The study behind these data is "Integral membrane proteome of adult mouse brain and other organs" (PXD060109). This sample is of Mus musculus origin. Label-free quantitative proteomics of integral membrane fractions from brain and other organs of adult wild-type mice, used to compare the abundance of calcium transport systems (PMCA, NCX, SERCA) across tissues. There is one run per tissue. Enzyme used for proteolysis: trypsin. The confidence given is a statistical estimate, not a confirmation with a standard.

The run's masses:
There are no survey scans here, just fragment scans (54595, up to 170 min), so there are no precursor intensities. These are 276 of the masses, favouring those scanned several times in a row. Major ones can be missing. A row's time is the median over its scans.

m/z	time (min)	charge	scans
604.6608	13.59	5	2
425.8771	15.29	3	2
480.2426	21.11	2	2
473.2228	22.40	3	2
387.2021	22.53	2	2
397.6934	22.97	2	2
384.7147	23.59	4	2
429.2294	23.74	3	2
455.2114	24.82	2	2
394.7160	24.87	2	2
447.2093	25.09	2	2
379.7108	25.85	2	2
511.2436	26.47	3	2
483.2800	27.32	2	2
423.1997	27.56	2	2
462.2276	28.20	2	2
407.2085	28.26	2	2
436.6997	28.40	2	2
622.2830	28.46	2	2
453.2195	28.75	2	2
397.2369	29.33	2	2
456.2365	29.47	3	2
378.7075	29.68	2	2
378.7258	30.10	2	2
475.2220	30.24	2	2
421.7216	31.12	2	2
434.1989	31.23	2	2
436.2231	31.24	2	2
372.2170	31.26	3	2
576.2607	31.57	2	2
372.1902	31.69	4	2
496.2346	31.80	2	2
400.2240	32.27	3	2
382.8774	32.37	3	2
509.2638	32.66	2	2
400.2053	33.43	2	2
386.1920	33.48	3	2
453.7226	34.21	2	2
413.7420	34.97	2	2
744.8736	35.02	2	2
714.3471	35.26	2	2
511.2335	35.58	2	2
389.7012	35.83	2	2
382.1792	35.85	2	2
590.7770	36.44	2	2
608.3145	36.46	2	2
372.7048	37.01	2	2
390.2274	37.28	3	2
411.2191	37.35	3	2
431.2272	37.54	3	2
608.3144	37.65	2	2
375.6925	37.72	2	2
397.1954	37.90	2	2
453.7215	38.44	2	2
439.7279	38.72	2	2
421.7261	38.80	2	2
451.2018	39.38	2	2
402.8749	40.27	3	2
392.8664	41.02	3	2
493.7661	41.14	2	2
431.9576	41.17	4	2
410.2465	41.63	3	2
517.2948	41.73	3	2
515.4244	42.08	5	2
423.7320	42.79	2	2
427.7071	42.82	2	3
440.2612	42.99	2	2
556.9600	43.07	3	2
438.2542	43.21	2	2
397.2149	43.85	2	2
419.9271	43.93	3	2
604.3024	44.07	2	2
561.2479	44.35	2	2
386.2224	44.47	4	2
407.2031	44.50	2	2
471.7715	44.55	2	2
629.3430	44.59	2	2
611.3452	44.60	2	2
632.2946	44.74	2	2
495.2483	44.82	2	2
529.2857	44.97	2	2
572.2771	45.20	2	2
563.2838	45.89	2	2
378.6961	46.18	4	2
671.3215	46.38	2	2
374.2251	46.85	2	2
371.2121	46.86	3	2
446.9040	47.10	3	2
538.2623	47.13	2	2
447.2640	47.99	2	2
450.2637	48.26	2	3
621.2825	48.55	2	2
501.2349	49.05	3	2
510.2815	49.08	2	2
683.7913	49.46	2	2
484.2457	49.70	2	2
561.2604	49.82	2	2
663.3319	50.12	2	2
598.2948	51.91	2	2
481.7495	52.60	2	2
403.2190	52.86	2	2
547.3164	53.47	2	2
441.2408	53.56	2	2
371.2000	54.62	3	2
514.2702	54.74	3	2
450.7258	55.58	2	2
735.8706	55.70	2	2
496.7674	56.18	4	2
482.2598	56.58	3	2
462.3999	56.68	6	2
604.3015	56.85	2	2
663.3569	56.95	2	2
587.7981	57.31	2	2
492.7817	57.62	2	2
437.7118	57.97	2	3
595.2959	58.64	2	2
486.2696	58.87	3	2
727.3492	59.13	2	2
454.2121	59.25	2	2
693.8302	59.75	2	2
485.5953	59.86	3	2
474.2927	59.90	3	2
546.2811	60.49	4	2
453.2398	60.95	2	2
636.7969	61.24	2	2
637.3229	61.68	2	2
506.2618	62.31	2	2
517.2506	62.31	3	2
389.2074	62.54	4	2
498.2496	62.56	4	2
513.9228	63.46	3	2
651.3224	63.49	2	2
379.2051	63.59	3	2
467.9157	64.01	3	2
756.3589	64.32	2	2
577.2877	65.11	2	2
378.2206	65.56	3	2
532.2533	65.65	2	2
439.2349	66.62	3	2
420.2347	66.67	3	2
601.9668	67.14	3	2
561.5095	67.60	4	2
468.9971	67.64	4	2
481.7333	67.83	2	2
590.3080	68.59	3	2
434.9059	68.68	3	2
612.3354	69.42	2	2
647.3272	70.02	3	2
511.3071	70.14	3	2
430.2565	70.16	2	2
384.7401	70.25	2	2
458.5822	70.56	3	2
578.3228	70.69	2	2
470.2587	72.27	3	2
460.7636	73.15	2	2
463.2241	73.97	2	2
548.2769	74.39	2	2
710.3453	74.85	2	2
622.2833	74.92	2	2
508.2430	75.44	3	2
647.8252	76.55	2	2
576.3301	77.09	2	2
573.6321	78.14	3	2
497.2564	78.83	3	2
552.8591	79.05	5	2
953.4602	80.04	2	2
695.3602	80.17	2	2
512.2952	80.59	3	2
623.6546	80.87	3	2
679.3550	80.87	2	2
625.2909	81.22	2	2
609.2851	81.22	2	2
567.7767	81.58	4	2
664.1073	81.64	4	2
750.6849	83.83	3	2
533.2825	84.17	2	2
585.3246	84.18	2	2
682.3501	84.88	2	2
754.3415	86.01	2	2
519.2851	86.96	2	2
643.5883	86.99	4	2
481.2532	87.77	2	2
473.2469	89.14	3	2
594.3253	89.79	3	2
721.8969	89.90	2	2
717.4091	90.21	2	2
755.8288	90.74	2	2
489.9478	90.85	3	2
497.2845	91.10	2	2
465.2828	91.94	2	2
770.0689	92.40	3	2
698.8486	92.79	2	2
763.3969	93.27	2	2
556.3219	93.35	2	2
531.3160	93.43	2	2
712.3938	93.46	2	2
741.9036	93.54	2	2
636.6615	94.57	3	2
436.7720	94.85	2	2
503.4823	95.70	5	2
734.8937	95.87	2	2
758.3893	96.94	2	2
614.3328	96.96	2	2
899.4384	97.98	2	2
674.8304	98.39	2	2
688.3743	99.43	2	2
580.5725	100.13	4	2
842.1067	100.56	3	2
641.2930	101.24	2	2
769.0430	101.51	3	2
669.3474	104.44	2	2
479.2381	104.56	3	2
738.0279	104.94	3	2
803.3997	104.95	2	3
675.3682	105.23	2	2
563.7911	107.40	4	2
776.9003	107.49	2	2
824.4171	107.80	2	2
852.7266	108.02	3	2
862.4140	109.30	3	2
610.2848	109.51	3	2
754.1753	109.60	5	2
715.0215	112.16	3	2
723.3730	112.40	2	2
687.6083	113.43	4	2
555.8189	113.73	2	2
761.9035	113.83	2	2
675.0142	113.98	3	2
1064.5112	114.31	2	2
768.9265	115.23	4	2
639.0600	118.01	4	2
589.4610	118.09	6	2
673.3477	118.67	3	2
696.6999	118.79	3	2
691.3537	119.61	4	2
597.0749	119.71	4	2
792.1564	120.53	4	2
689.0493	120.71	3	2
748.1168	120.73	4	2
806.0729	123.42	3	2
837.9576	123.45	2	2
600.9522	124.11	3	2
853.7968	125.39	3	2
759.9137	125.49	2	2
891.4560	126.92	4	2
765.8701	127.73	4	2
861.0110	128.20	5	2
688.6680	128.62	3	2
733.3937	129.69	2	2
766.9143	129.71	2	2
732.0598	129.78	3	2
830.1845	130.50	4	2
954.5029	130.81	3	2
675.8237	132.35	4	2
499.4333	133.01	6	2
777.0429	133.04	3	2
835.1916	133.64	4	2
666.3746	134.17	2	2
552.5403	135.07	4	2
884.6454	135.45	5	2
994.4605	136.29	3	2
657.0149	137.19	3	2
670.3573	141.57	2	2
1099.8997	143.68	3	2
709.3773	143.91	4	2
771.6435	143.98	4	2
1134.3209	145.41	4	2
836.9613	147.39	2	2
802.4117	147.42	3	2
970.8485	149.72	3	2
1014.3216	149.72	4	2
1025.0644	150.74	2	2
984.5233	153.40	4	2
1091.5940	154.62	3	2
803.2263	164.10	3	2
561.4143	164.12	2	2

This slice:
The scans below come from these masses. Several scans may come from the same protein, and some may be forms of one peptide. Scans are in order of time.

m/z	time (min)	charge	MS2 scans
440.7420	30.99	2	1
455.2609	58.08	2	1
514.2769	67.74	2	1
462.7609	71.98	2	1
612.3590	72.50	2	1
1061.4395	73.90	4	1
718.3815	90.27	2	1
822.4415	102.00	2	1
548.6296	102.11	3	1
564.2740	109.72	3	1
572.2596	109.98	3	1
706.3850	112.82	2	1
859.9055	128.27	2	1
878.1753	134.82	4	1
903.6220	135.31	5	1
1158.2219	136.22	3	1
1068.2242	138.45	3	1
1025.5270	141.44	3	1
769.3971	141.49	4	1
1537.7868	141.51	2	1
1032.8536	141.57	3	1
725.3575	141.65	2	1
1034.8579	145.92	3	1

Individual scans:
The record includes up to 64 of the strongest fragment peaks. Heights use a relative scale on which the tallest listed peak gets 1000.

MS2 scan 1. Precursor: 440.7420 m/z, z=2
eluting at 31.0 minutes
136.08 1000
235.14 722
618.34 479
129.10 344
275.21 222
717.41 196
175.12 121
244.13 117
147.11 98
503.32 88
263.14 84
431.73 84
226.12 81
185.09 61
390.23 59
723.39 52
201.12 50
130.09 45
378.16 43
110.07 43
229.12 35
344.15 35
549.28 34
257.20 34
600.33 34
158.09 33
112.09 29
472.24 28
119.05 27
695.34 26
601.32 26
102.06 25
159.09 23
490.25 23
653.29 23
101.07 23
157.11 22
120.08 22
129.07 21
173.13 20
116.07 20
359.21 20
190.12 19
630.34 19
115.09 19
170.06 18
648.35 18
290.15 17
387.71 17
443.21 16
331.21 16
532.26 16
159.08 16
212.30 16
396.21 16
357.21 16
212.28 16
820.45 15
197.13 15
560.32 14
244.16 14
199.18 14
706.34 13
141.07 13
Annotated peaks:
147.11,y1 +K
275.21,y2 +K
390.23,y3 +D
503.32,y4 +L
618.34,y5 +D
717.41,y6 +V
359.21,y6++
263.14,b2 +YV
378.16,b3 +D
129.10,y1-H2O
130.09,y1-NH3
257.20,y2-H2O
600.33,y5-H2O
601.32,y5-NH3
235.14,a2
431.73,precursor-H2O++
201.12,int DL-CO
229.12,int DL
244.13,int DK
344.15,int DLD
357.21,int LDK
443.21,int VDLD
472.24,int DLDK
136.08,immonium Y
Plausible peptides:
  YVDLDKK: 0.99
Protein: H-2 class II histocompatibility antigen, A-B alpha chain (H2-Aa, P14434) (or a close relative)

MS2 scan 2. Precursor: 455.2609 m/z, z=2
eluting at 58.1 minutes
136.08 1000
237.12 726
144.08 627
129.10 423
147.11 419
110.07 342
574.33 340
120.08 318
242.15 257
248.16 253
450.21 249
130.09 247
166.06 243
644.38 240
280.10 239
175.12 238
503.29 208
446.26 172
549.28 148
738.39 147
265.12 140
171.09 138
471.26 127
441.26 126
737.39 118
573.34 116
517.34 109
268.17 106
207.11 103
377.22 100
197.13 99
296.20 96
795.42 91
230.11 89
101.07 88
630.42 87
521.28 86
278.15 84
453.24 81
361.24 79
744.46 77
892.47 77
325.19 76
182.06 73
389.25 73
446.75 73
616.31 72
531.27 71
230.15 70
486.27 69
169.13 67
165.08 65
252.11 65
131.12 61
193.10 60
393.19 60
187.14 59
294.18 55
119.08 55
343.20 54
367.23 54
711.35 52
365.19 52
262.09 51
Annotated peaks:
147.11,y1 +K
248.16,y2 +T
361.24,y3 +L
517.34,y5 +GV
630.42,y6 +L
744.46,y7 +N
166.06,b1 +[+27.9949]-H
280.10,b2 +N
393.19,b3 +L
450.21,b4 +G
549.28,b5 +V
129.10,y1-H2O
130.09,y1-NH3
230.15,y2-H2O
262.09,b2-H2O
531.27,b5-H2O
252.11,a2
365.19,a3
521.28,a5
446.26,precursor-H2O++
446.75,precursor-NH3++
110.07,immonium H
Plausible peptides:
  [+27.9949]-HNLGVLTK: 0.90
Protein: H-2 class II histocompatibility antigen, A-B alpha chain (H2-Aa, P14434)

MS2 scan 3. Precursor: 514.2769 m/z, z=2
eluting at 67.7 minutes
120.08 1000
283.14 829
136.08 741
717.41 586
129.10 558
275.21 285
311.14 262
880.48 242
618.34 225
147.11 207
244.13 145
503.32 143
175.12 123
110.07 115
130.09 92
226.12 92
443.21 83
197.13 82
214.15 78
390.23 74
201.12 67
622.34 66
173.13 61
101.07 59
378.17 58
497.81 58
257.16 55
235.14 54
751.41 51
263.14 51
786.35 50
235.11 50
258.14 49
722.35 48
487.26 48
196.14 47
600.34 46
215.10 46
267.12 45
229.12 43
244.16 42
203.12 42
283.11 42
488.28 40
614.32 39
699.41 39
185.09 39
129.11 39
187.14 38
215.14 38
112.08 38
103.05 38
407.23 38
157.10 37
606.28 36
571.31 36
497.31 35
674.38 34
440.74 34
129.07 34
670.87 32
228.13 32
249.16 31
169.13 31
Compared with scan 1, this peptide measures about 147.07 Da heavier. The peaks in common include scan 1's y1, y2, y3, y4, y5 and y6.
Annotated peaks:
147.11,y1 +K
275.21,y2 +K
390.23,y3 +D
503.32,y4 +L
618.34,y5 +D
717.41,y6 +V
880.48,y7 +Y
440.74,y7++
311.14,b2 +FY
129.10,y1-H2O
130.09,y1-NH3
600.34,y5-H2O
699.41,y6-H2O
283.14,a2
201.12,int DL-CO
215.10,int VD
229.12,int DL
235.14,int YV-CO
244.13,int DK
263.14,int YV
378.17,int YVD
443.21,int VDLD
120.08,immonium F
136.08,immonium Y
Plausible peptides:
  FYVDLDKK: 0.99
Protein: H-2 class II histocompatibility antigen, A-B alpha chain (H2-Aa, P14434) (or a close relative)

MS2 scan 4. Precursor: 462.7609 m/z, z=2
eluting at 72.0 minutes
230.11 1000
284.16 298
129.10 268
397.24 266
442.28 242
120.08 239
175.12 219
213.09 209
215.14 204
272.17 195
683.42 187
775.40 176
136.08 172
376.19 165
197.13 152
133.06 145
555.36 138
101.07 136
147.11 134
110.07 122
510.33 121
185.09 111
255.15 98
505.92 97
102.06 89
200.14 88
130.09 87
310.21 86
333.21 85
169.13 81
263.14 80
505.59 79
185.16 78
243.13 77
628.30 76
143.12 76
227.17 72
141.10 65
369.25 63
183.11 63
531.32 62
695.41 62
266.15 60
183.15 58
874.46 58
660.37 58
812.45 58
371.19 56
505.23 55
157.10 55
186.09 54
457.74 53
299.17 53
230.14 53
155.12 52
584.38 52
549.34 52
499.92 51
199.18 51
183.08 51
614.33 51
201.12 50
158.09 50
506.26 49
Annotated peaks:
133.06,y1 +N
230.11,y2 +P
185.09,b2 +SP
284.16,b3 +V
397.24,b4 +L
510.33,b5 +L
695.41,b7 +GQ
213.09,y2-NH3
266.15,b3-H2O
549.34,b6-H2O
157.10,a2
369.25,a4
299.17,int LGQ
310.21,int PVL
101.07,immonium Q
Plausible peptides:
  SPVLLGQPN: 0.99
Protein: H-2 class II histocompatibility antigen, A-B alpha chain (H2-Aa, P14434) (or a close relative)

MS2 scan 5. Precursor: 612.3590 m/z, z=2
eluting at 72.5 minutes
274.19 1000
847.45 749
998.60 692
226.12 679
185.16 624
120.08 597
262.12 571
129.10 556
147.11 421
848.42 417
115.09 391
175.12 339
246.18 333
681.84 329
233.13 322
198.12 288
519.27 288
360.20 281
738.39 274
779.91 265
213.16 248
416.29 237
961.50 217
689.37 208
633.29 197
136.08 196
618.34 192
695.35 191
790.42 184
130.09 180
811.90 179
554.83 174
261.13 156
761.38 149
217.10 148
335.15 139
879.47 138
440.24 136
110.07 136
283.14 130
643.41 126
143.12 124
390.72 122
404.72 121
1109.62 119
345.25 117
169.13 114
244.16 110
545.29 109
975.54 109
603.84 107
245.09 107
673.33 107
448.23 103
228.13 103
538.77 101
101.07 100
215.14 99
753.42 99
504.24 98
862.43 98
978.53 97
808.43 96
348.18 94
Annotated peaks:
147.11,y1 +K
246.18,y2 +V
345.25,y3 +V
416.29,y4 +A
643.41,y6 +NI
998.60,y10
226.12,b2 +PQ
283.14,b3 +G
695.35,b7
808.43,b8 +I
879.47,b9 +A
978.53,b10 +V
129.10,y1-H2O
130.09,y1-NH3
1109.62,y11-NH3
790.42,b8-H2O
862.43,b9-NH3
961.50,b10-NH3
198.12,a2
603.84,precursor-NH3++
228.13,int GGL
101.07,immonium Q
Plausible peptides:
  PQGGLQNIAVVK: 0.99
Protein: H-2 class II histocompatibility antigen, A-B alpha chain (H2-Aa, P14434)

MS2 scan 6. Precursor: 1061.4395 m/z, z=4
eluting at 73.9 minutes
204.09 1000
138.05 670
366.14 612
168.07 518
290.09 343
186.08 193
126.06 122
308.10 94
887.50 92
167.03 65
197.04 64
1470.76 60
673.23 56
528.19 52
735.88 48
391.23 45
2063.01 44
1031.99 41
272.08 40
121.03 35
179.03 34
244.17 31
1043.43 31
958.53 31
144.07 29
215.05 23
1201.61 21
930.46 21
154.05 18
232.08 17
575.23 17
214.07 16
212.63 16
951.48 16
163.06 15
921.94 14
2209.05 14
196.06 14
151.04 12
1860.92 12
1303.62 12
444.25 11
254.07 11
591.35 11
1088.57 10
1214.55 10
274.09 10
Annotated peaks:
244.17,y2 +PK
391.23,y3 +F
591.35,y5 +TV
887.50,y8 +PQA
444.25,y8++
958.53,y9 +A
1201.61,y11 +NE
1470.76,y14 +PAT
735.88,y14++
138.05,ox HexNAc fragment
144.07,ox HexNAc fragment
168.07,ox HexNAc-2H2O
186.08,ox HexNAc-H2O
204.09,ox HexNAc
290.09,ox NeuGc-H2O
308.10,ox NeuGc
366.14,ox HexHexNAc
528.19,ox Hex2HexNAc
930.46,Y0++
1031.99,Y1++
1214.55,Y3++
2063.01,Y1
2209.05,Y1+Fuc
Plausible peptides:
  SN[+2382.8202]STPATNEAPQATVFPK: 0.90
Protein: H-2 class II histocompatibility antigen, A-B alpha chain (H2-Aa, P14434)

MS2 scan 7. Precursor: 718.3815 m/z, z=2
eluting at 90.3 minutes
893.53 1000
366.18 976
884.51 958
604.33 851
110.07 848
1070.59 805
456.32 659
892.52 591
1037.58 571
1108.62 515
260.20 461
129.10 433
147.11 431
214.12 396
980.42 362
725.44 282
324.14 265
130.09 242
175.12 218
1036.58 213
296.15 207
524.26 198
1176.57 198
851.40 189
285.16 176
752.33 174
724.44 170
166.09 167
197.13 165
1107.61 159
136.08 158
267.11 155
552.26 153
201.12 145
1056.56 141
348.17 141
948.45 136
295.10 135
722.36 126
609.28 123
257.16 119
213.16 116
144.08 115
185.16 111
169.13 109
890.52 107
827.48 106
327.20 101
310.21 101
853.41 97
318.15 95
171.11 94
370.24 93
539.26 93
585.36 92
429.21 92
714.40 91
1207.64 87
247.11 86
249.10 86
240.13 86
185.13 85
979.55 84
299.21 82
Annotated peaks:
147.11,y1 +K
260.20,y2 +L
456.32,y4 +PV
585.36,y5 +E
714.40,y6 +E
827.48,y7 +L
884.51,y8 +G
1070.59,y9 +W
1207.64,y10 +H
604.33,y10++
366.18,b3 +VEH
552.26,b4 +W
609.28,b5 +G
722.36,b6 +L
851.40,b7 +E
539.26,b9++ +EP
1176.57,b10 +V
129.10,y1-H2O
130.09,y1-NH3
348.17,b3-H2O
201.12,a2
524.26,a4
169.13,int PV-CO
171.11,int GL
185.16,int VL-CO
197.13,int PV
213.16,int VL
249.10,int EH-H2O
267.11,int EH
296.15,int HW-CO
310.21,int PVL
324.14,int HW
110.07,immonium H
Plausible peptides:
  VEHWGLEEPVLK: 0.99
Protein: H-2 class II histocompatibility antigen, A-B alpha chain (H2-Aa, P14434) (or a close relative)
Likely interfering peptide: GGVIAGSPAPPELIR [z=2] - y1 175.12, b3 214.12, b4 327.20, y8 892.52, y9 979.55, y10 1036.58, y11 1107.61

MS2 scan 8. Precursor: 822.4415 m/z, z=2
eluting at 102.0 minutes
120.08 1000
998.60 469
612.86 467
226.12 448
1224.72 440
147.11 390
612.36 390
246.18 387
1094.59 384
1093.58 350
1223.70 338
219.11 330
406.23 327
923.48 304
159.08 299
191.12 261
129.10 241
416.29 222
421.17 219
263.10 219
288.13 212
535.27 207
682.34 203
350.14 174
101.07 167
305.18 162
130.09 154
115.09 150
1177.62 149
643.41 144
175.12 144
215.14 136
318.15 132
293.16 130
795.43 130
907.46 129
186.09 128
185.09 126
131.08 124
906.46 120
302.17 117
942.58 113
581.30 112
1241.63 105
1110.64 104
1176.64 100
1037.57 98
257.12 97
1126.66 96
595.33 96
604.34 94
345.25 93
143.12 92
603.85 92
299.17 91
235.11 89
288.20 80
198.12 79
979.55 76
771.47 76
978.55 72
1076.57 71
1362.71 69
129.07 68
Relative to scan 5, this peptide measures about 420.16 Da heavier. Shared peaks include scan 5's y1, y2, y3, y4, y6 and y10.
Annotated peaks:
147.11,y1 +K
246.18,y2 +V
345.25,y3 +V
416.29,y4 +A
643.41,y6 +NI
771.47,y7 +Q
998.60,y10 +GGL
1126.66,y11 +Q
1223.70,y12 +P
612.36,y12++
159.08,b2 +AS
421.17,b4 +FD
129.10,y1-H2O
130.09,y1-NH3
603.85,y12-NH3++
288.13,b3-H2O
131.08,a2
299.17,int GLQ
350.14,int SFD
101.07,immonium Q
120.08,immonium F
612.86,y12++ isotope
Plausible peptides:
  ASFDPQGGLQNIAVVK: 0.99
Protein: H-2 class II histocompatibility antigen, A-B alpha chain (H2-Aa, P14434)

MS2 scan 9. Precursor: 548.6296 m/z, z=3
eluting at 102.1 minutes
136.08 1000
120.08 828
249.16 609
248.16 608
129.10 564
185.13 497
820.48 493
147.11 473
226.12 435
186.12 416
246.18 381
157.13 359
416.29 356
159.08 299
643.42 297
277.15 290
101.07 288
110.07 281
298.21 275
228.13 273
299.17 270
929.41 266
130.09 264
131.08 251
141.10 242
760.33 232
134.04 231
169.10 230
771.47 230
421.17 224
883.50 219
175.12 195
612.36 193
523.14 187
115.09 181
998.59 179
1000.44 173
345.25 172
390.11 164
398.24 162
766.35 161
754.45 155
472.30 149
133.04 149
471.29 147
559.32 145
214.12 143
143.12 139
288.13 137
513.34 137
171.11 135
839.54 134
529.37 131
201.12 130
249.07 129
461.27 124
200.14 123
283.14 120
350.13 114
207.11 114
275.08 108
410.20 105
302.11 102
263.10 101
The same neutral mass as scan 8, at another charge and at about the same time. Shared peaks include that scan's y1, y2, y3, y4, y6, y7, y10 and y12++.
Annotated peaks:
147.11,y1 +K
246.18,y2 +V
345.25,y3 +V
416.29,y4 +A
529.37,y5 +I
643.42,y6 +N
771.47,y7 +Q
471.29,y9++ +GL
998.59,y10 +G
612.36,y12++ +PQ
159.08,b2 +AS
421.17,b4 +FD
760.33,b8
129.10,y1-H2O
130.09,y1-NH3
754.45,y7-NH3
288.13,b3-H2O
131.08,a2
228.13,int GGL
283.14,int PQG
299.17,int GLQ
350.13,int SFD
398.24,int NIAV
101.07,immonium Q
120.08,immonium F
Plausible peptides:
  ASFDPQGGLQNIAVVK: 0.99
Protein: H-2 class II histocompatibility antigen, A-B alpha chain (H2-Aa, P14434)

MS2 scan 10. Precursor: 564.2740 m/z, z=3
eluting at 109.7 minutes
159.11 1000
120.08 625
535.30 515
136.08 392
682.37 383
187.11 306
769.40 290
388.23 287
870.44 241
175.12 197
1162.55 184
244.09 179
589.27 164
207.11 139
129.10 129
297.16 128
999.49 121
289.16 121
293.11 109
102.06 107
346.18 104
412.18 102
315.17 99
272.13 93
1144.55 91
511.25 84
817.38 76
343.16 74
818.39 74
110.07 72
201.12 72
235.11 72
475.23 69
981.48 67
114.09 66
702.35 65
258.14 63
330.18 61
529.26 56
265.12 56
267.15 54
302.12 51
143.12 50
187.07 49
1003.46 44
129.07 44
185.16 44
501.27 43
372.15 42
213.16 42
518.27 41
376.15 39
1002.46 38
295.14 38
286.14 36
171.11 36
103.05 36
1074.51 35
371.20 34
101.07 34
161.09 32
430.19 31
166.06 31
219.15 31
Annotated peaks:
175.12,y1 +R
289.16,y2 +N
388.23,y3 +V
535.30,y4 +F
682.37,y5 +F
769.40,y6 +S
870.44,y7 +T
999.49,y8 +E
1162.55,y9 +Y
187.11,b2 +SV
258.14,b3 +A
430.19,b5 +DG
529.26,b6 +V
272.13,y2-NH3
371.20,y3-NH3
518.27,y4-NH3
981.48,y8-H2O
1144.55,y9-H2O
412.18,b5-H2O
511.25,b6-H2O
159.11,a2
501.27,a6
143.12,int VA-CO
171.11,int VA
187.07,int AD
207.11,int SF-CO
235.11,int SF
244.09,int ADG
265.12,int YE-CO
267.15,int FF-CO
286.14,int VAD
293.11,int YE
295.14,int FF
343.16,int VADG
102.06,immonium E
120.08,immonium F
136.08,immonium Y
Plausible peptides:
  SVADGVYETSFFVNR: 0.99
Protein: H-2 class II histocompatibility antigen, A-B alpha chain (H2-Aa, P14434)

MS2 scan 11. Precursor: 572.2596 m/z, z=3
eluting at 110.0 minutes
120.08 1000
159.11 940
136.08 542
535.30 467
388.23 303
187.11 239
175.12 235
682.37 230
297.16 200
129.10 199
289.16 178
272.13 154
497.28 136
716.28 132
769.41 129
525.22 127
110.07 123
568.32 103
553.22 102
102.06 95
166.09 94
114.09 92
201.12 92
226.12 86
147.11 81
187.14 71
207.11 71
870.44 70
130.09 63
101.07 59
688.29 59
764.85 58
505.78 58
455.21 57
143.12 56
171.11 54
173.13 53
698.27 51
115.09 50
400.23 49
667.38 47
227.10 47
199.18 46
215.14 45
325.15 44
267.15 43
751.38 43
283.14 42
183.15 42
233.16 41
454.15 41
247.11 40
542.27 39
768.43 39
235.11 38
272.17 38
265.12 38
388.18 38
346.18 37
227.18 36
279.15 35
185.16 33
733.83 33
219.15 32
Relative to scan 10, the neutral mass is about 23.96 Da heavier. Recurring here: that scan's b2, y1, y2, y3, y4, y5, y6 and y7. Shifted by that mass: that scan's b5 to 454.15, b6 to 553.22.
Annotated peaks:
175.12,y1 +R
289.16,y2 +N
388.23,y3 +V
535.30,y4 +F
682.37,y5 +F
769.41,y6 +S
870.44,y7 +T
187.11,b2 +SV
454.15,b5 +AD[+23.9581]G
553.22,b6 +V
716.28,b7 +Y
272.13,y2-NH3
751.38,y6-H2O
698.27,b7-H2O
159.11,a2
525.22,a6
688.29,a7
143.12,int VA-CO
171.11,int VA
207.11,int SF-CO
235.11,int SF
102.06,immonium E
120.08,immonium F
136.08,immonium Y
Plausible peptides:
  SVADGVYETSFFVNR with an aluminium ion in place of three protons (+23.958 Da) (unlocalised): 0.90
Protein: H-2 class II histocompatibility antigen, A-B alpha chain (H2-Aa, P14434)

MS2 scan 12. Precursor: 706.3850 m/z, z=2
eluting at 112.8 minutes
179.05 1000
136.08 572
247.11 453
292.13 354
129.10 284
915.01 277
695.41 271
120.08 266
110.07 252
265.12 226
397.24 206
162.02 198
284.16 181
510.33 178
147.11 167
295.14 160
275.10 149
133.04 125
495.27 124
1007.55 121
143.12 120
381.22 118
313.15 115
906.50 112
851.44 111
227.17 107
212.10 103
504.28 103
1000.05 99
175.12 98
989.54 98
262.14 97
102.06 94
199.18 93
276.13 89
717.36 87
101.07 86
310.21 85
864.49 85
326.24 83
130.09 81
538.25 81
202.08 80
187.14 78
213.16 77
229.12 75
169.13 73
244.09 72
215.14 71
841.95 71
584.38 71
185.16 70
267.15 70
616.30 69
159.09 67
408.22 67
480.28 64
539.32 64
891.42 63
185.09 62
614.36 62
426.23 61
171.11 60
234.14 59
Relative to scan 4, the neutral mass is about 487.25 Da heavier. The peaks in common include that scan's b2, b3, b4, b5 and b7. Moved by the same mass: that scan's y2 to 717.36 (y6 here).
Annotated peaks:
179.05,y1 +C[+57.0215]
292.13,y2 +I
717.36,y6
185.09,b2 +SP
284.16,b3 +V
397.24,b4 +L
510.33,b5 +L
695.41,b7 +GQ
906.50,b9 +PN
1007.55,b10 +T
989.54,b10-H2O
295.14,int PNT-H2O
310.21,int PVL
313.15,int PNT
326.24,int VLL
426.23,int PNTL
539.32,int PNTLI
101.07,immonium Q
133.04,immonium C(cam)
Plausible peptides:
  SPVLLGQPNTLIC[+57.0215]: 0.99
Protein: H-2 class II histocompatibility antigen, A-B alpha chain (H2-Aa, P14434) (or a close relative)

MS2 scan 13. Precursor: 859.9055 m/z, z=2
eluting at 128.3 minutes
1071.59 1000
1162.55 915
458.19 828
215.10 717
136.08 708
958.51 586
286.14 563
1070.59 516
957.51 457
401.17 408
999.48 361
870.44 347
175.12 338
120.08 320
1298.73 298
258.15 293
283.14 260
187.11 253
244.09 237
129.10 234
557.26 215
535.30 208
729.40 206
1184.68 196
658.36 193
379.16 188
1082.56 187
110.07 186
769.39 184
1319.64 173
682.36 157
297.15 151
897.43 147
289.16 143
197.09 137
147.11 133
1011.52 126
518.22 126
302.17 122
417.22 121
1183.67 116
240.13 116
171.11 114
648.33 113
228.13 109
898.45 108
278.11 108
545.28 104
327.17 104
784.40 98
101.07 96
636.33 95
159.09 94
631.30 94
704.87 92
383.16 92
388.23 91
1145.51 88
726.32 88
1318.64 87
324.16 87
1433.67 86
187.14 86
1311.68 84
Compared with scan 10, the neutral mass is about 28.00 Da heavier. Shared peaks include scan 10's y2, y3, y4, y5, y6, y7, y8 and y9. Shifted by that mass: scan 10's b2 to 215.10, b3 to 286.14, b5 to 458.19, b6 to 557.26.
Annotated peaks:
175.12,y1 +R
289.16,y2 +N
388.23,y3 +V
535.30,y4 +F
682.36,y5 +F
769.39,y6 +S
870.44,y7 +T
999.48,y8 +E
1162.55,y9 +Y
1318.64,y11 +GV
1433.67,y12 +D
215.10,b2 +[+27.9949]-SV
286.14,b3 +A
401.17,b4 +D
458.19,b5 +G
557.26,b6 +V
197.09,b2-H2O
383.16,b4-H2O
187.11,a2
258.15,a3
171.11,int VA
244.09,int ADG
120.08,immonium F
136.08,immonium Y
Plausible peptides:
  [+27.9949]-SVADGVYETSFFVNR: 0.85
  something else: 0.15
Protein: H-2 class II histocompatibility antigen, A-B alpha chain (H2-Aa, P14434)

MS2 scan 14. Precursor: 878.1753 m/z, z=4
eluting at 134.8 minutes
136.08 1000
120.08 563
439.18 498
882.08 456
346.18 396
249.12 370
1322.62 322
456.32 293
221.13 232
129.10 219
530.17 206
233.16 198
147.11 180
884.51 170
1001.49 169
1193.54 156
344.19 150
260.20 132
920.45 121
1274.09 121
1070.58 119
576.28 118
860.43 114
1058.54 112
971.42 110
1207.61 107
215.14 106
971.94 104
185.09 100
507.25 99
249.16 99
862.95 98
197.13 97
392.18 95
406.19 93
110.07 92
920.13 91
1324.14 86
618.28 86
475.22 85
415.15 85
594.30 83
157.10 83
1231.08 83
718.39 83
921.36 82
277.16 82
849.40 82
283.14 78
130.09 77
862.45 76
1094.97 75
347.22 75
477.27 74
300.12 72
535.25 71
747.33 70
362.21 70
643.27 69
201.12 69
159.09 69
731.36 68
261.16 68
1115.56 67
Annotated peaks:
147.11,y1 +K
260.20,y2 +L
456.32,y4 +PV
884.51,y8
1070.58,y9 +W
718.39,y12++ +VEH
862.45,y14++ +C[+57.0215]K
1001.49,y16++ +YD
1115.56,y18++ +DI
1274.09,y21++ +SDD
1322.62,y22++ +P
882.08,y22+++
201.12,b2 +LS
477.27,b4 +YL
129.10,y1-H2O
130.09,y1-NH3
346.18,b3-H2O
157.10,int PS-CO
185.09,int PS
197.13,int PV
233.16,int FI-CO
249.16,int YL-CO
261.16,int FI
277.16,int YL
300.12,int PSD
392.18,int DIY
406.19,int YLT[+27.9949]
415.15,int PSDD
530.17,int PSDDD
110.07,immonium H
120.08,immonium F
136.08,immonium Y
159.09,immonium W
862.95,y14++ isotope
Plausible peptides:
  LSYLT[+27.9949]FIPSDDDIYDC[+57.0215]KVEHWGLEEPVLK: 0.25
  something else: 0.75
Protein: H-2 class II histocompatibility antigen, A-B alpha chain (H2-Aa, P14434) (or a close relative), if the peptide is right

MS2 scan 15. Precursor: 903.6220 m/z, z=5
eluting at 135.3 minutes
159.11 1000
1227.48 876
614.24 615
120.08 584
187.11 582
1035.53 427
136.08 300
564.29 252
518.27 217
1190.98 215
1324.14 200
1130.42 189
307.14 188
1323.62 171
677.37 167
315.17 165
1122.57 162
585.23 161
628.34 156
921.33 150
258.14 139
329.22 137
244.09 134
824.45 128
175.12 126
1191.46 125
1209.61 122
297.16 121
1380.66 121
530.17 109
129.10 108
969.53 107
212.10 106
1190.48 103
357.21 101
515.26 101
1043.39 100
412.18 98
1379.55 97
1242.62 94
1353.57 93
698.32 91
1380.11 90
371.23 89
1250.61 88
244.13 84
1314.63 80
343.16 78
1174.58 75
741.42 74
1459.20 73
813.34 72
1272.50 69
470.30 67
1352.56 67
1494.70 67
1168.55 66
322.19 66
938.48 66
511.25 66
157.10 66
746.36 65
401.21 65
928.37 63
Annotated peaks:
307.14,y2 +C[+57.0215]K
585.23,y4 +YD
698.32,y5 +I
813.34,y6 +D
928.37,y7 +D
1043.39,y8 +D
1130.42,y9 +S
1227.48,y10 +P
614.24,y10++
187.11,b2 +SV
258.14,b3 +A
129.10,y1-H2O
412.18,b5-H2O
511.25,b6-H2O
159.11,a2
157.10,int GV
244.09,int ADG
329.22,int KLS
343.16,int VADG
530.17,int PSDDD
120.08,immonium F
136.08,immonium Y
Plausible peptides:
  SVADGVYETSFFVNRDYSFHKLSYLTFIPSDDDIYDC[+57.0215]K: 0.90
Protein: H-2 class II histocompatibility antigen, A-B alpha chain (H2-Aa, P14434)

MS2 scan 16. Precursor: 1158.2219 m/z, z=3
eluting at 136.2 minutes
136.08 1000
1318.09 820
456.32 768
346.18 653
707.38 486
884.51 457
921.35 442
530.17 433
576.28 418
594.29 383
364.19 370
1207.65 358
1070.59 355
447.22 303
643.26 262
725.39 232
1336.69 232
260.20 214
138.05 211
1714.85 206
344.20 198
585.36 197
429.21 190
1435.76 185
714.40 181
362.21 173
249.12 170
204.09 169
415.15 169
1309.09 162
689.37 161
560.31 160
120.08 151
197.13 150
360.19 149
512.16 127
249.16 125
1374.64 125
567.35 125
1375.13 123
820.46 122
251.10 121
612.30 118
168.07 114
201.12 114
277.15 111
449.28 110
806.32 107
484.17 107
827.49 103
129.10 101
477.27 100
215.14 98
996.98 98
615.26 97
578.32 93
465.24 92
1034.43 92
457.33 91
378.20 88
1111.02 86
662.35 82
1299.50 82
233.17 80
Relative to scan 7, this peptide measures about 2036.90 Da heavier. Recurring here: that scan's y2, y4, y5, y6, y7, y8, y9 and y10.
Annotated peaks:
260.20,y2 +LK
456.32,y4 +PV
585.36,y5 +E
714.40,y6 +E
827.49,y7 +L
884.51,y8 +G
1070.59,y9 +W
1207.65,y10 +H
1336.69,y11 +E
1435.76,y12 +V
1714.85,y14 +C[+47.9847]K
996.98,y16++ +YD
1111.02,y18++ +DI
1318.09,y22++
1374.64,y23++ +I
201.12,b2 +LS
364.19,b3 +Y
477.27,b4 +L
578.32,b5 +T
725.39,b6 +F
129.10,y1-H2O
567.35,y5-H2O
1309.09,y22-H2O++
346.18,b3-H2O
560.31,b5-H2O
707.38,b6-H2O
820.46,b7-H2O
449.28,a4
197.13,int PV
215.14,int LT
249.12,int TF
249.16,int YL-CO
251.10,int SY
277.15,int YL
344.20,int LTF-H2O
360.19,int YLT-H2O
362.21,int LTF
378.20,int YLT
415.15,int PSDD
465.24,int SYLT
530.17,int PSDDD
643.26,int PSDDDI
120.08,immonium F
136.08,immonium Y
Plausible peptides:
  LSYLTFIPSDDDIYDC[+47.9847]KVEHWGLEEPVLK: 0.85
  something else: 0.15
Protein: H-2 class II histocompatibility antigen, A-B alpha chain (H2-Aa, P14434) (or a close relative)

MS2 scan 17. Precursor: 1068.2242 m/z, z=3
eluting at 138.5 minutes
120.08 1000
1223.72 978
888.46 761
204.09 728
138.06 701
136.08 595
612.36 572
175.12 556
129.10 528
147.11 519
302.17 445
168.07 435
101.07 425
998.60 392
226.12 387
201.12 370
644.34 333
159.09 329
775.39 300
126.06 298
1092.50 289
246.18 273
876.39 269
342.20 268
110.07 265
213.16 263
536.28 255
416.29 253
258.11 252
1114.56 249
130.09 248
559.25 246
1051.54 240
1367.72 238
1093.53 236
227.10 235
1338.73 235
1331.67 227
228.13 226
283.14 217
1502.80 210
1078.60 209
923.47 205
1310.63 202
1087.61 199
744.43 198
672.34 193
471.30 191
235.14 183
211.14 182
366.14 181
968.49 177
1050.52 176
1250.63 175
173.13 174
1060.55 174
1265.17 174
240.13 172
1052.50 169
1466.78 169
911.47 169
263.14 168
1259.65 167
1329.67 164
Against scan 8, the neutral mass is about 1558.78 Da heavier. The peaks in common include scan 8's y1, y2, y4, y10, y12 and y12++.
Annotated peaks:
147.11,y1 +K
246.18,y2 +V
173.13,y3++ +V
416.29,y4 +A
471.30,y9++
998.60,y10 +G
1223.72,y12 +PQ
612.36,y12++
1338.73,y13 +D
644.34,b5
775.39,b6 +M
888.46,b7 +L
1114.56,b9 +PE
129.10,y1-H2O
130.09,y1-NH3
240.13,b2-H2O
968.49,b8-NH3
228.13,int GGL
283.14,int PQG
559.25,int PEFGQ
672.34,int PEFGQL
101.07,immonium Q
120.08,immonium F
159.09,immonium W
Plausible peptides:
  KETVWMLPEFGQLASFDPQGGLQNIAVVK: 0.90
Protein: H-2 class II histocompatibility antigen, A-B alpha chain (H2-Aa, P14434)

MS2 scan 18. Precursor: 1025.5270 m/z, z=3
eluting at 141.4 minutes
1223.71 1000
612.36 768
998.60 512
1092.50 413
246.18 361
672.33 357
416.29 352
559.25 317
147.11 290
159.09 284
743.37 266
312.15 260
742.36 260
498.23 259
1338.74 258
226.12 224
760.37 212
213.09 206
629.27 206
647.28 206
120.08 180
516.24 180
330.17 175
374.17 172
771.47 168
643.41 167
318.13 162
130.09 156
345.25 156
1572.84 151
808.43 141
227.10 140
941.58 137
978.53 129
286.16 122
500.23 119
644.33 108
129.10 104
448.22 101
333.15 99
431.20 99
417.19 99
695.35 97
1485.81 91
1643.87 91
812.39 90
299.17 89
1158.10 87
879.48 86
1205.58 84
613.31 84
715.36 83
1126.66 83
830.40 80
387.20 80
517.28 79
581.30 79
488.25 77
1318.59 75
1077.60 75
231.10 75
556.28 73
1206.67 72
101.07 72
Relative to scan 17, the neutral mass is about 128.09 Da lighter. The peaks in common include scan 17's y1, y2, y4, y10, y12, y12++ and y13. Moved by the same mass: that scan's b5 to 516.24 (b4 here), b6 to 647.28 (b5 here), b7 to 760.37 (b6 here).
Annotated peaks:
147.11,y1 +K
246.18,y2 +V
345.25,y3 +V
416.29,y4 +A
643.41,y6 +NI
771.47,y7 +Q
941.58,y9 +GL
998.60,y10 +G
1126.66,y11 +Q
1223.71,y12 +P
612.36,y12++
1338.74,y13 +D
1485.81,y14 +F
1572.84,y15 +S
1643.87,y16 +A
1158.10,y22++
231.10,b2 +ET
330.17,b3 +V
516.24,b4 +W
647.28,b5 +M
760.37,b6 +L
129.10,y1-H2O
130.09,y1-NH3
213.09,b2-H2O
312.15,b3-H2O
498.23,b4-H2O
629.27,b5-H2O
742.36,b6-H2O
226.12,int PQ
227.10,int PE
286.16,int VW
299.17,int GQL
318.13,int WM
333.15,int FGQ
374.17,int PEF
387.20,int TVW
417.19,int VWM
559.25,int PEFGQ
581.30,int PQGGLQ
672.33,int PEFGQL
101.07,immonium Q
120.08,immonium F
159.09,immonium W
Plausible peptides:
  ETVWMLPEFGQLASFDPQGGLQNIAVVK: 0.99
Protein: H-2 class II histocompatibility antigen, A-B alpha chain (H2-Aa, P14434)

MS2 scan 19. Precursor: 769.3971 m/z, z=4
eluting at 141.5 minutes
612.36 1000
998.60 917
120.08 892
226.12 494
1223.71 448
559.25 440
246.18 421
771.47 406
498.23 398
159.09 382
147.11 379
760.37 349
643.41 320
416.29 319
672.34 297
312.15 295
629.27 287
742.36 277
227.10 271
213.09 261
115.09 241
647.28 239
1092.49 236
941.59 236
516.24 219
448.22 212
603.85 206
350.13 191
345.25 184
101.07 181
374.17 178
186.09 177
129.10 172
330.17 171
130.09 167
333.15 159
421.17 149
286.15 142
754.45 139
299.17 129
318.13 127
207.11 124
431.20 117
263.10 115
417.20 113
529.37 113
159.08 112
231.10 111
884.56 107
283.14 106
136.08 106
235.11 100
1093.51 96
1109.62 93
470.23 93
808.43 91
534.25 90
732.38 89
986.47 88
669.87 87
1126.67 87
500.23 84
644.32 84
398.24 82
The same neutral mass as scan 18, in a different charge state and at about the same time. Recurring here: scan 18's y4, y6, y7, y9, y10, y11, y12 and y12++.
Annotated peaks:
147.11,y1 +K
246.18,y2 +V
345.25,y3 +V
416.29,y4 +A
529.37,y5 +I
643.41,y6 +N
771.47,y7 +Q
884.56,y8 +L
941.59,y9 +G
998.60,y10 +G
1126.67,y11 +Q
1223.71,y12 +P
612.36,y12++
669.87,y13++ +D
231.10,b2 +ET
330.17,b3 +V
516.24,b4 +W
647.28,b5 +M
760.37,b6 +L
986.47,b8 +PE
129.10,y1-H2O
130.09,y1-NH3
754.45,y7-NH3
1109.62,y11-NH3
603.85,y12-NH3++
213.09,b2-H2O
312.15,b3-H2O
498.23,b4-H2O
629.27,b5-H2O
742.36,b6-H2O
732.38,a6
159.08,int AS
186.09,int GQ
207.11,int SF-CO
226.12,int PQ
227.10,int PE
235.11,int SF
263.10,int FD
283.14,int PQG
286.15,int VW
299.17,int GQL
318.13,int WM
333.15,int FGQ
350.13,int SFD
374.17,int PEF
398.24,int NIAV
417.20,int VWM
421.17,int ASFD
559.25,int PEFGQ
672.34,int PEFGQL
101.07,immonium Q
120.08,immonium F
159.09,immonium W
Plausible peptides:
  ETVWMLPEFGQLASFDPQGGLQNIAVVK: 0.99
Protein: H-2 class II histocompatibility antigen, A-B alpha chain (H2-Aa, P14434)

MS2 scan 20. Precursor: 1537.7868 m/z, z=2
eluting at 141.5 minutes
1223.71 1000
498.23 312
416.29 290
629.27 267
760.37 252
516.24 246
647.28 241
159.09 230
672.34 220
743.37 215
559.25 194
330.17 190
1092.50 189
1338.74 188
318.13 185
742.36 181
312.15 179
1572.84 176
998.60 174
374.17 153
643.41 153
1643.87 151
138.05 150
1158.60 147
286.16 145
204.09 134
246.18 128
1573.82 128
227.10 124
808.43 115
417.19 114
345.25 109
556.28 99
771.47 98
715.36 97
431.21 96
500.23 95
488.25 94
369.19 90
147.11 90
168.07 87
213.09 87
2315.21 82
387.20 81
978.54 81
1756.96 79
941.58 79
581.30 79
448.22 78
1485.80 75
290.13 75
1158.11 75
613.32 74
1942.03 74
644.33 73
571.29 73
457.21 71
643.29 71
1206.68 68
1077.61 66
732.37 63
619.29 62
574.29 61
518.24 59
Same neutral mass as scan 18, at another charge and at about the same time. Shared peaks include that scan's y7, y9, y10, y12, y13, y14, y15 and y16.
Annotated peaks:
147.11,y1 +K
246.18,y2 +V
345.25,y3 +V
416.29,y4 +A
643.41,y6 +NI
771.47,y7 +Q
941.58,y9 +GL
998.60,y10 +G
1223.71,y12 +PQ
1338.74,y13 +D
1485.80,y14 +F
1572.84,y15 +S
1643.87,y16 +A
1756.96,y17 +L
1942.03,y19 +GQ
2315.21,y22 +PEF
330.17,b3 +ETV
516.24,b4 +W
647.28,b5 +M
760.37,b6 +L
1206.68,y12-NH3
213.09,b2-H2O
312.15,b3-H2O
498.23,b4-H2O
629.27,b5-H2O
742.36,b6-H2O
488.25,a4
619.29,a5
732.37,a6
227.10,int PE
286.16,int VW
290.13,int WM-CO
318.13,int WM
369.19,int TVW-H2O
374.17,int PEF
387.20,int TVW
417.19,int VWM
518.24,int TVWM
559.25,int PEFGQ
672.34,int PEFGQL
159.09,immonium W
Plausible peptides:
  ETVWMLPEFGQLASFDPQGGLQNIAVVK: 0.99
Protein: H-2 class II histocompatibility antigen, A-B alpha chain (H2-Aa, P14434)

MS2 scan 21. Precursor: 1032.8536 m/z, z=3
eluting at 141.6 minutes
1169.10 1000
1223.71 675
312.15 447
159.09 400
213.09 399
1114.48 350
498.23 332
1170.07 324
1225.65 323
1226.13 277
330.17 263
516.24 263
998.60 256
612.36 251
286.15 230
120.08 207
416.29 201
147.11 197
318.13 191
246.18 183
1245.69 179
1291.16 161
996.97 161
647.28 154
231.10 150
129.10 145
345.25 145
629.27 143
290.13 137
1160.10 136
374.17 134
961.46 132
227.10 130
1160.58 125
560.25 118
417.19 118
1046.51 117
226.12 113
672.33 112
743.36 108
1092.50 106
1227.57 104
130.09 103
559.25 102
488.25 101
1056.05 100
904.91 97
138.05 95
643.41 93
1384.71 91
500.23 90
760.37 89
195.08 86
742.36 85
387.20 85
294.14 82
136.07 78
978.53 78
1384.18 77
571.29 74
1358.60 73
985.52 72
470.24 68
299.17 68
Annotated peaks:
147.11,y1 +K
246.18,y2 +V
345.25,y3 +V
416.29,y4 +A
643.41,y6 +NI
998.60,y10
1223.71,y12 +PQ
612.36,y12++
1169.10,y22++
1291.16,y24++ +ML
231.10,b2 +ET
330.17,b3 +V
516.24,b4 +W
647.28,b5 +M
760.37,b6 +L
129.10,y1-H2O
130.09,y1-NH3
1160.10,y22-H2O++
1160.58,y22-NH3++
213.09,b2-H2O
312.15,b3-H2O
498.23,b4-H2O
629.27,b5-H2O
742.36,b6-H2O
488.25,a4
226.12,int PQ
286.15,int VW
290.13,int WM-CO
299.17,int GQL
318.13,int WM
387.20,int TVW
417.19,int VWM
120.08,immonium F
159.09,immonium W
Plausible peptides:
  ETVWMLPEFGQLASFDPQGGLQNIAVVK, carrying a sodium ion in place of a proton (+21.982 Da) at an undetermined site: 0.40
  something else: 0.60
Protein: H-2 class II histocompatibility antigen, A-B alpha chain (H2-Aa, P14434), if the peptide is right

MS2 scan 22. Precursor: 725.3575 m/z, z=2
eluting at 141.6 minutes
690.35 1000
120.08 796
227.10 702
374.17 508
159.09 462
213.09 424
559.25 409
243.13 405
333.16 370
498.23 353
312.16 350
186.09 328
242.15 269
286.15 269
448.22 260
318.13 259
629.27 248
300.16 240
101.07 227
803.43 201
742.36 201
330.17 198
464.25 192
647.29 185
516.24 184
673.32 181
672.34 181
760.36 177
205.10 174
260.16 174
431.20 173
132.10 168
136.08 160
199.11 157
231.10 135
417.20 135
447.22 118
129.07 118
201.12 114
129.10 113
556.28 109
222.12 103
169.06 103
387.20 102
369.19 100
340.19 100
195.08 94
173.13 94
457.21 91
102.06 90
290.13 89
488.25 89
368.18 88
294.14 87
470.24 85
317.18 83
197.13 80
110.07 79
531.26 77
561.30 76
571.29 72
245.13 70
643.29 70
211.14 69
Relative to scan 20, this peptide measures about 1624.86 Da lighter. Shared peaks include that scan's b3, b4, b5 and b6. Moved by the same mass: that scan's y17 to 132.10 (y1 here), y19 to 317.18 (y3 here), y22 to 690.35 (y6 here).
Annotated peaks:
132.10,y1 +L
260.16,y2 +Q
317.18,y3 +G
464.25,y4 +F
690.35,y6 +PE
803.43,y7 +L
231.10,b2 +ET
330.17,b3 +V
516.24,b4 +W
647.29,b5 +M
760.36,b6 +L
242.15,y2-H2O
243.13,y2-NH3
300.16,y3-NH3
447.22,y4-NH3
672.34,y6-H2O
673.32,y6-NH3
213.09,b2-H2O
312.16,b3-H2O
498.23,b4-H2O
629.27,b5-H2O
742.36,b6-H2O
102.06,a1
488.25,a4
173.13,int TV-CO
186.09,int GQ
199.11,int PE-CO
201.12,int TV
205.10,int FG
211.14,int LP
227.10,int PE
245.13,int ML
286.15,int VW
290.13,int WM-CO
318.13,int WM
333.16,int FGQ
340.19,int LPE
369.19,int TVW-H2O
374.17,int PEF
387.20,int TVW
417.20,int VWM
431.20,int PEFG
559.25,int PEFGQ
101.07,immonium Q
120.08,immonium F
159.09,immonium W
Plausible peptides:
  ETVWMLPEFGQL: 0.99
Protein: H-2 class II histocompatibility antigen, A-B alpha chain (H2-Aa, P14434) (or a close relative)

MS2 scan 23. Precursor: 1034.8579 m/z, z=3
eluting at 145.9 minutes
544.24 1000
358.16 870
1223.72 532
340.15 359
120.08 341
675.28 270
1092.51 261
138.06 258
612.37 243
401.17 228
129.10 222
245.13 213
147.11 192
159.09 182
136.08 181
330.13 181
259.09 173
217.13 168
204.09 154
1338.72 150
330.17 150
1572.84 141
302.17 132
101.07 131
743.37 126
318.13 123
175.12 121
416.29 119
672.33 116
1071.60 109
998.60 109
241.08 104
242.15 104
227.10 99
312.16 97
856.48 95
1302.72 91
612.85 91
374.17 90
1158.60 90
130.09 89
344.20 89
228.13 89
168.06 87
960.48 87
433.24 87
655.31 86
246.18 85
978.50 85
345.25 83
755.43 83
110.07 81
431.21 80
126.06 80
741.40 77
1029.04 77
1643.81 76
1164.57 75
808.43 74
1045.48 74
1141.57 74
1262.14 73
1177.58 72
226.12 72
Annotated peaks:
147.11,y1 +K
246.18,y2 +V
345.25,y3 +V
416.29,y4 +A
998.60,y10
1223.72,y12 +PQ
612.37,y12++
1338.72,y13 +D
1572.84,y15 +SF
259.09,b2 +[+27.9949]-ET
358.16,b3 +V
544.24,b4 +W
675.28,b5 +M
129.10,y1-H2O
130.09,y1-NH3
241.08,b2-H2O
340.15,b3-H2O
330.17,a3
226.12,int PQ
227.10,int PE
228.13,int NI
242.15,int QL
318.13,int WM
374.17,int PEF
431.21,int WML
672.33,int PEFGQL
101.07,immonium Q
120.08,immonium F
159.09,immonium W
Plausible peptides:
  [+27.9949]-ETVWMLPEFGQLASFDPQGGLQNIAVVK: 0.40
  something else: 0.60
Protein: H-2 class II histocompatibility antigen, A-B alpha chain (H2-Aa, P14434), if the peptide is right

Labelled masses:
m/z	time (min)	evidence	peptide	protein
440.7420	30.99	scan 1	YVDLDKK	H2-Aa (or a close relative)
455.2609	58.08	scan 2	[+27.9949]-HNLGVLTK	H2-Aa
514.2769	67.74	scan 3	FYVDLDKK	H2-Aa (or a close relative)
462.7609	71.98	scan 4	SPVLLGQPN	H2-Aa (or a close relative)
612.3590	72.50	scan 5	PQGGLQNIAVVK	H2-Aa
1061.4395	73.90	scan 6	SN[+2382.8202]STPATNEAPQATVFPK	H2-Aa
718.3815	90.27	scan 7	VEHWGLEEPVLK	H2-Aa (or a close relative)
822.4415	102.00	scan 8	ASFDPQGGLQNIAVVK	H2-Aa
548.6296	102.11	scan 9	ASFDPQGGLQNIAVVK	H2-Aa
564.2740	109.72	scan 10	SVADGVYETSFFVNR	H2-Aa
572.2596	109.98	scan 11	SVADGVYETSFFVNR with an aluminium ion in place of three protons (+23.958 Da); the site is not settled	H2-Aa
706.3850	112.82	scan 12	SPVLLGQPNTLIC[+57.0215]	H2-Aa (or a close relative)
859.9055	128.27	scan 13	[+27.9949]-SVADGVYETSFFVNR	H2-Aa
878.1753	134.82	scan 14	LSYLT[+27.9949]FIPSDDDIYDC[+57.0215]KVEHWGLEEPVLK (only a guess)	H2-Aa (or a close relative), if the peptide is right
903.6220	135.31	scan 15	SVADGVYETSFFVNRDYSFHKLSYLTFIPSDDDIYDC[+57.0215]K	H2-Aa
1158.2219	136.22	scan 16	LSYLTFIPSDDDIYDC[+47.9847]KVEHWGLEEPVLK	H2-Aa (or a close relative)
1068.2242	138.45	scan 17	KETVWMLPEFGQLASFDPQGGLQNIAVVK	H2-Aa
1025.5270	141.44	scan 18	ETVWMLPEFGQLASFDPQGGLQNIAVVK	H2-Aa
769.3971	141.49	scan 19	ETVWMLPEFGQLASFDPQGGLQNIAVVK	H2-Aa
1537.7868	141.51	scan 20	ETVWMLPEFGQLASFDPQGGLQNIAVVK	H2-Aa
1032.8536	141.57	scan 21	ETVWMLPEFGQLASFDPQGGLQNIAVVK + a sodium ion in place of a proton (+21.982 Da) (site open) (only a guess)	H2-Aa, if the peptide is right
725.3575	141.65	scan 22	ETVWMLPEFGQL	H2-Aa (or a close relative)
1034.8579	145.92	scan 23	[+27.9949]-ETVWMLPEFGQLASFDPQGGLQNIAVVK (only a guess)	H2-Aa, if the peptide is right

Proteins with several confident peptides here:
- Scans 1, 2, 3, 4, 5, 6, 7, 8, 9, 10, 11, 12, 13, 15, 16, 17, 18, 19, 20 and 22: 15 peptides of H-2 class II histocompatibility antigen, A-B alpha chain (H2-Aa, P14434). These scans cover residues 59-102, 104-134 and 154-203 of its 256 residues. 7 of the peptides could also come from a close relative. Scans 14, 21 and 23 may belong here too.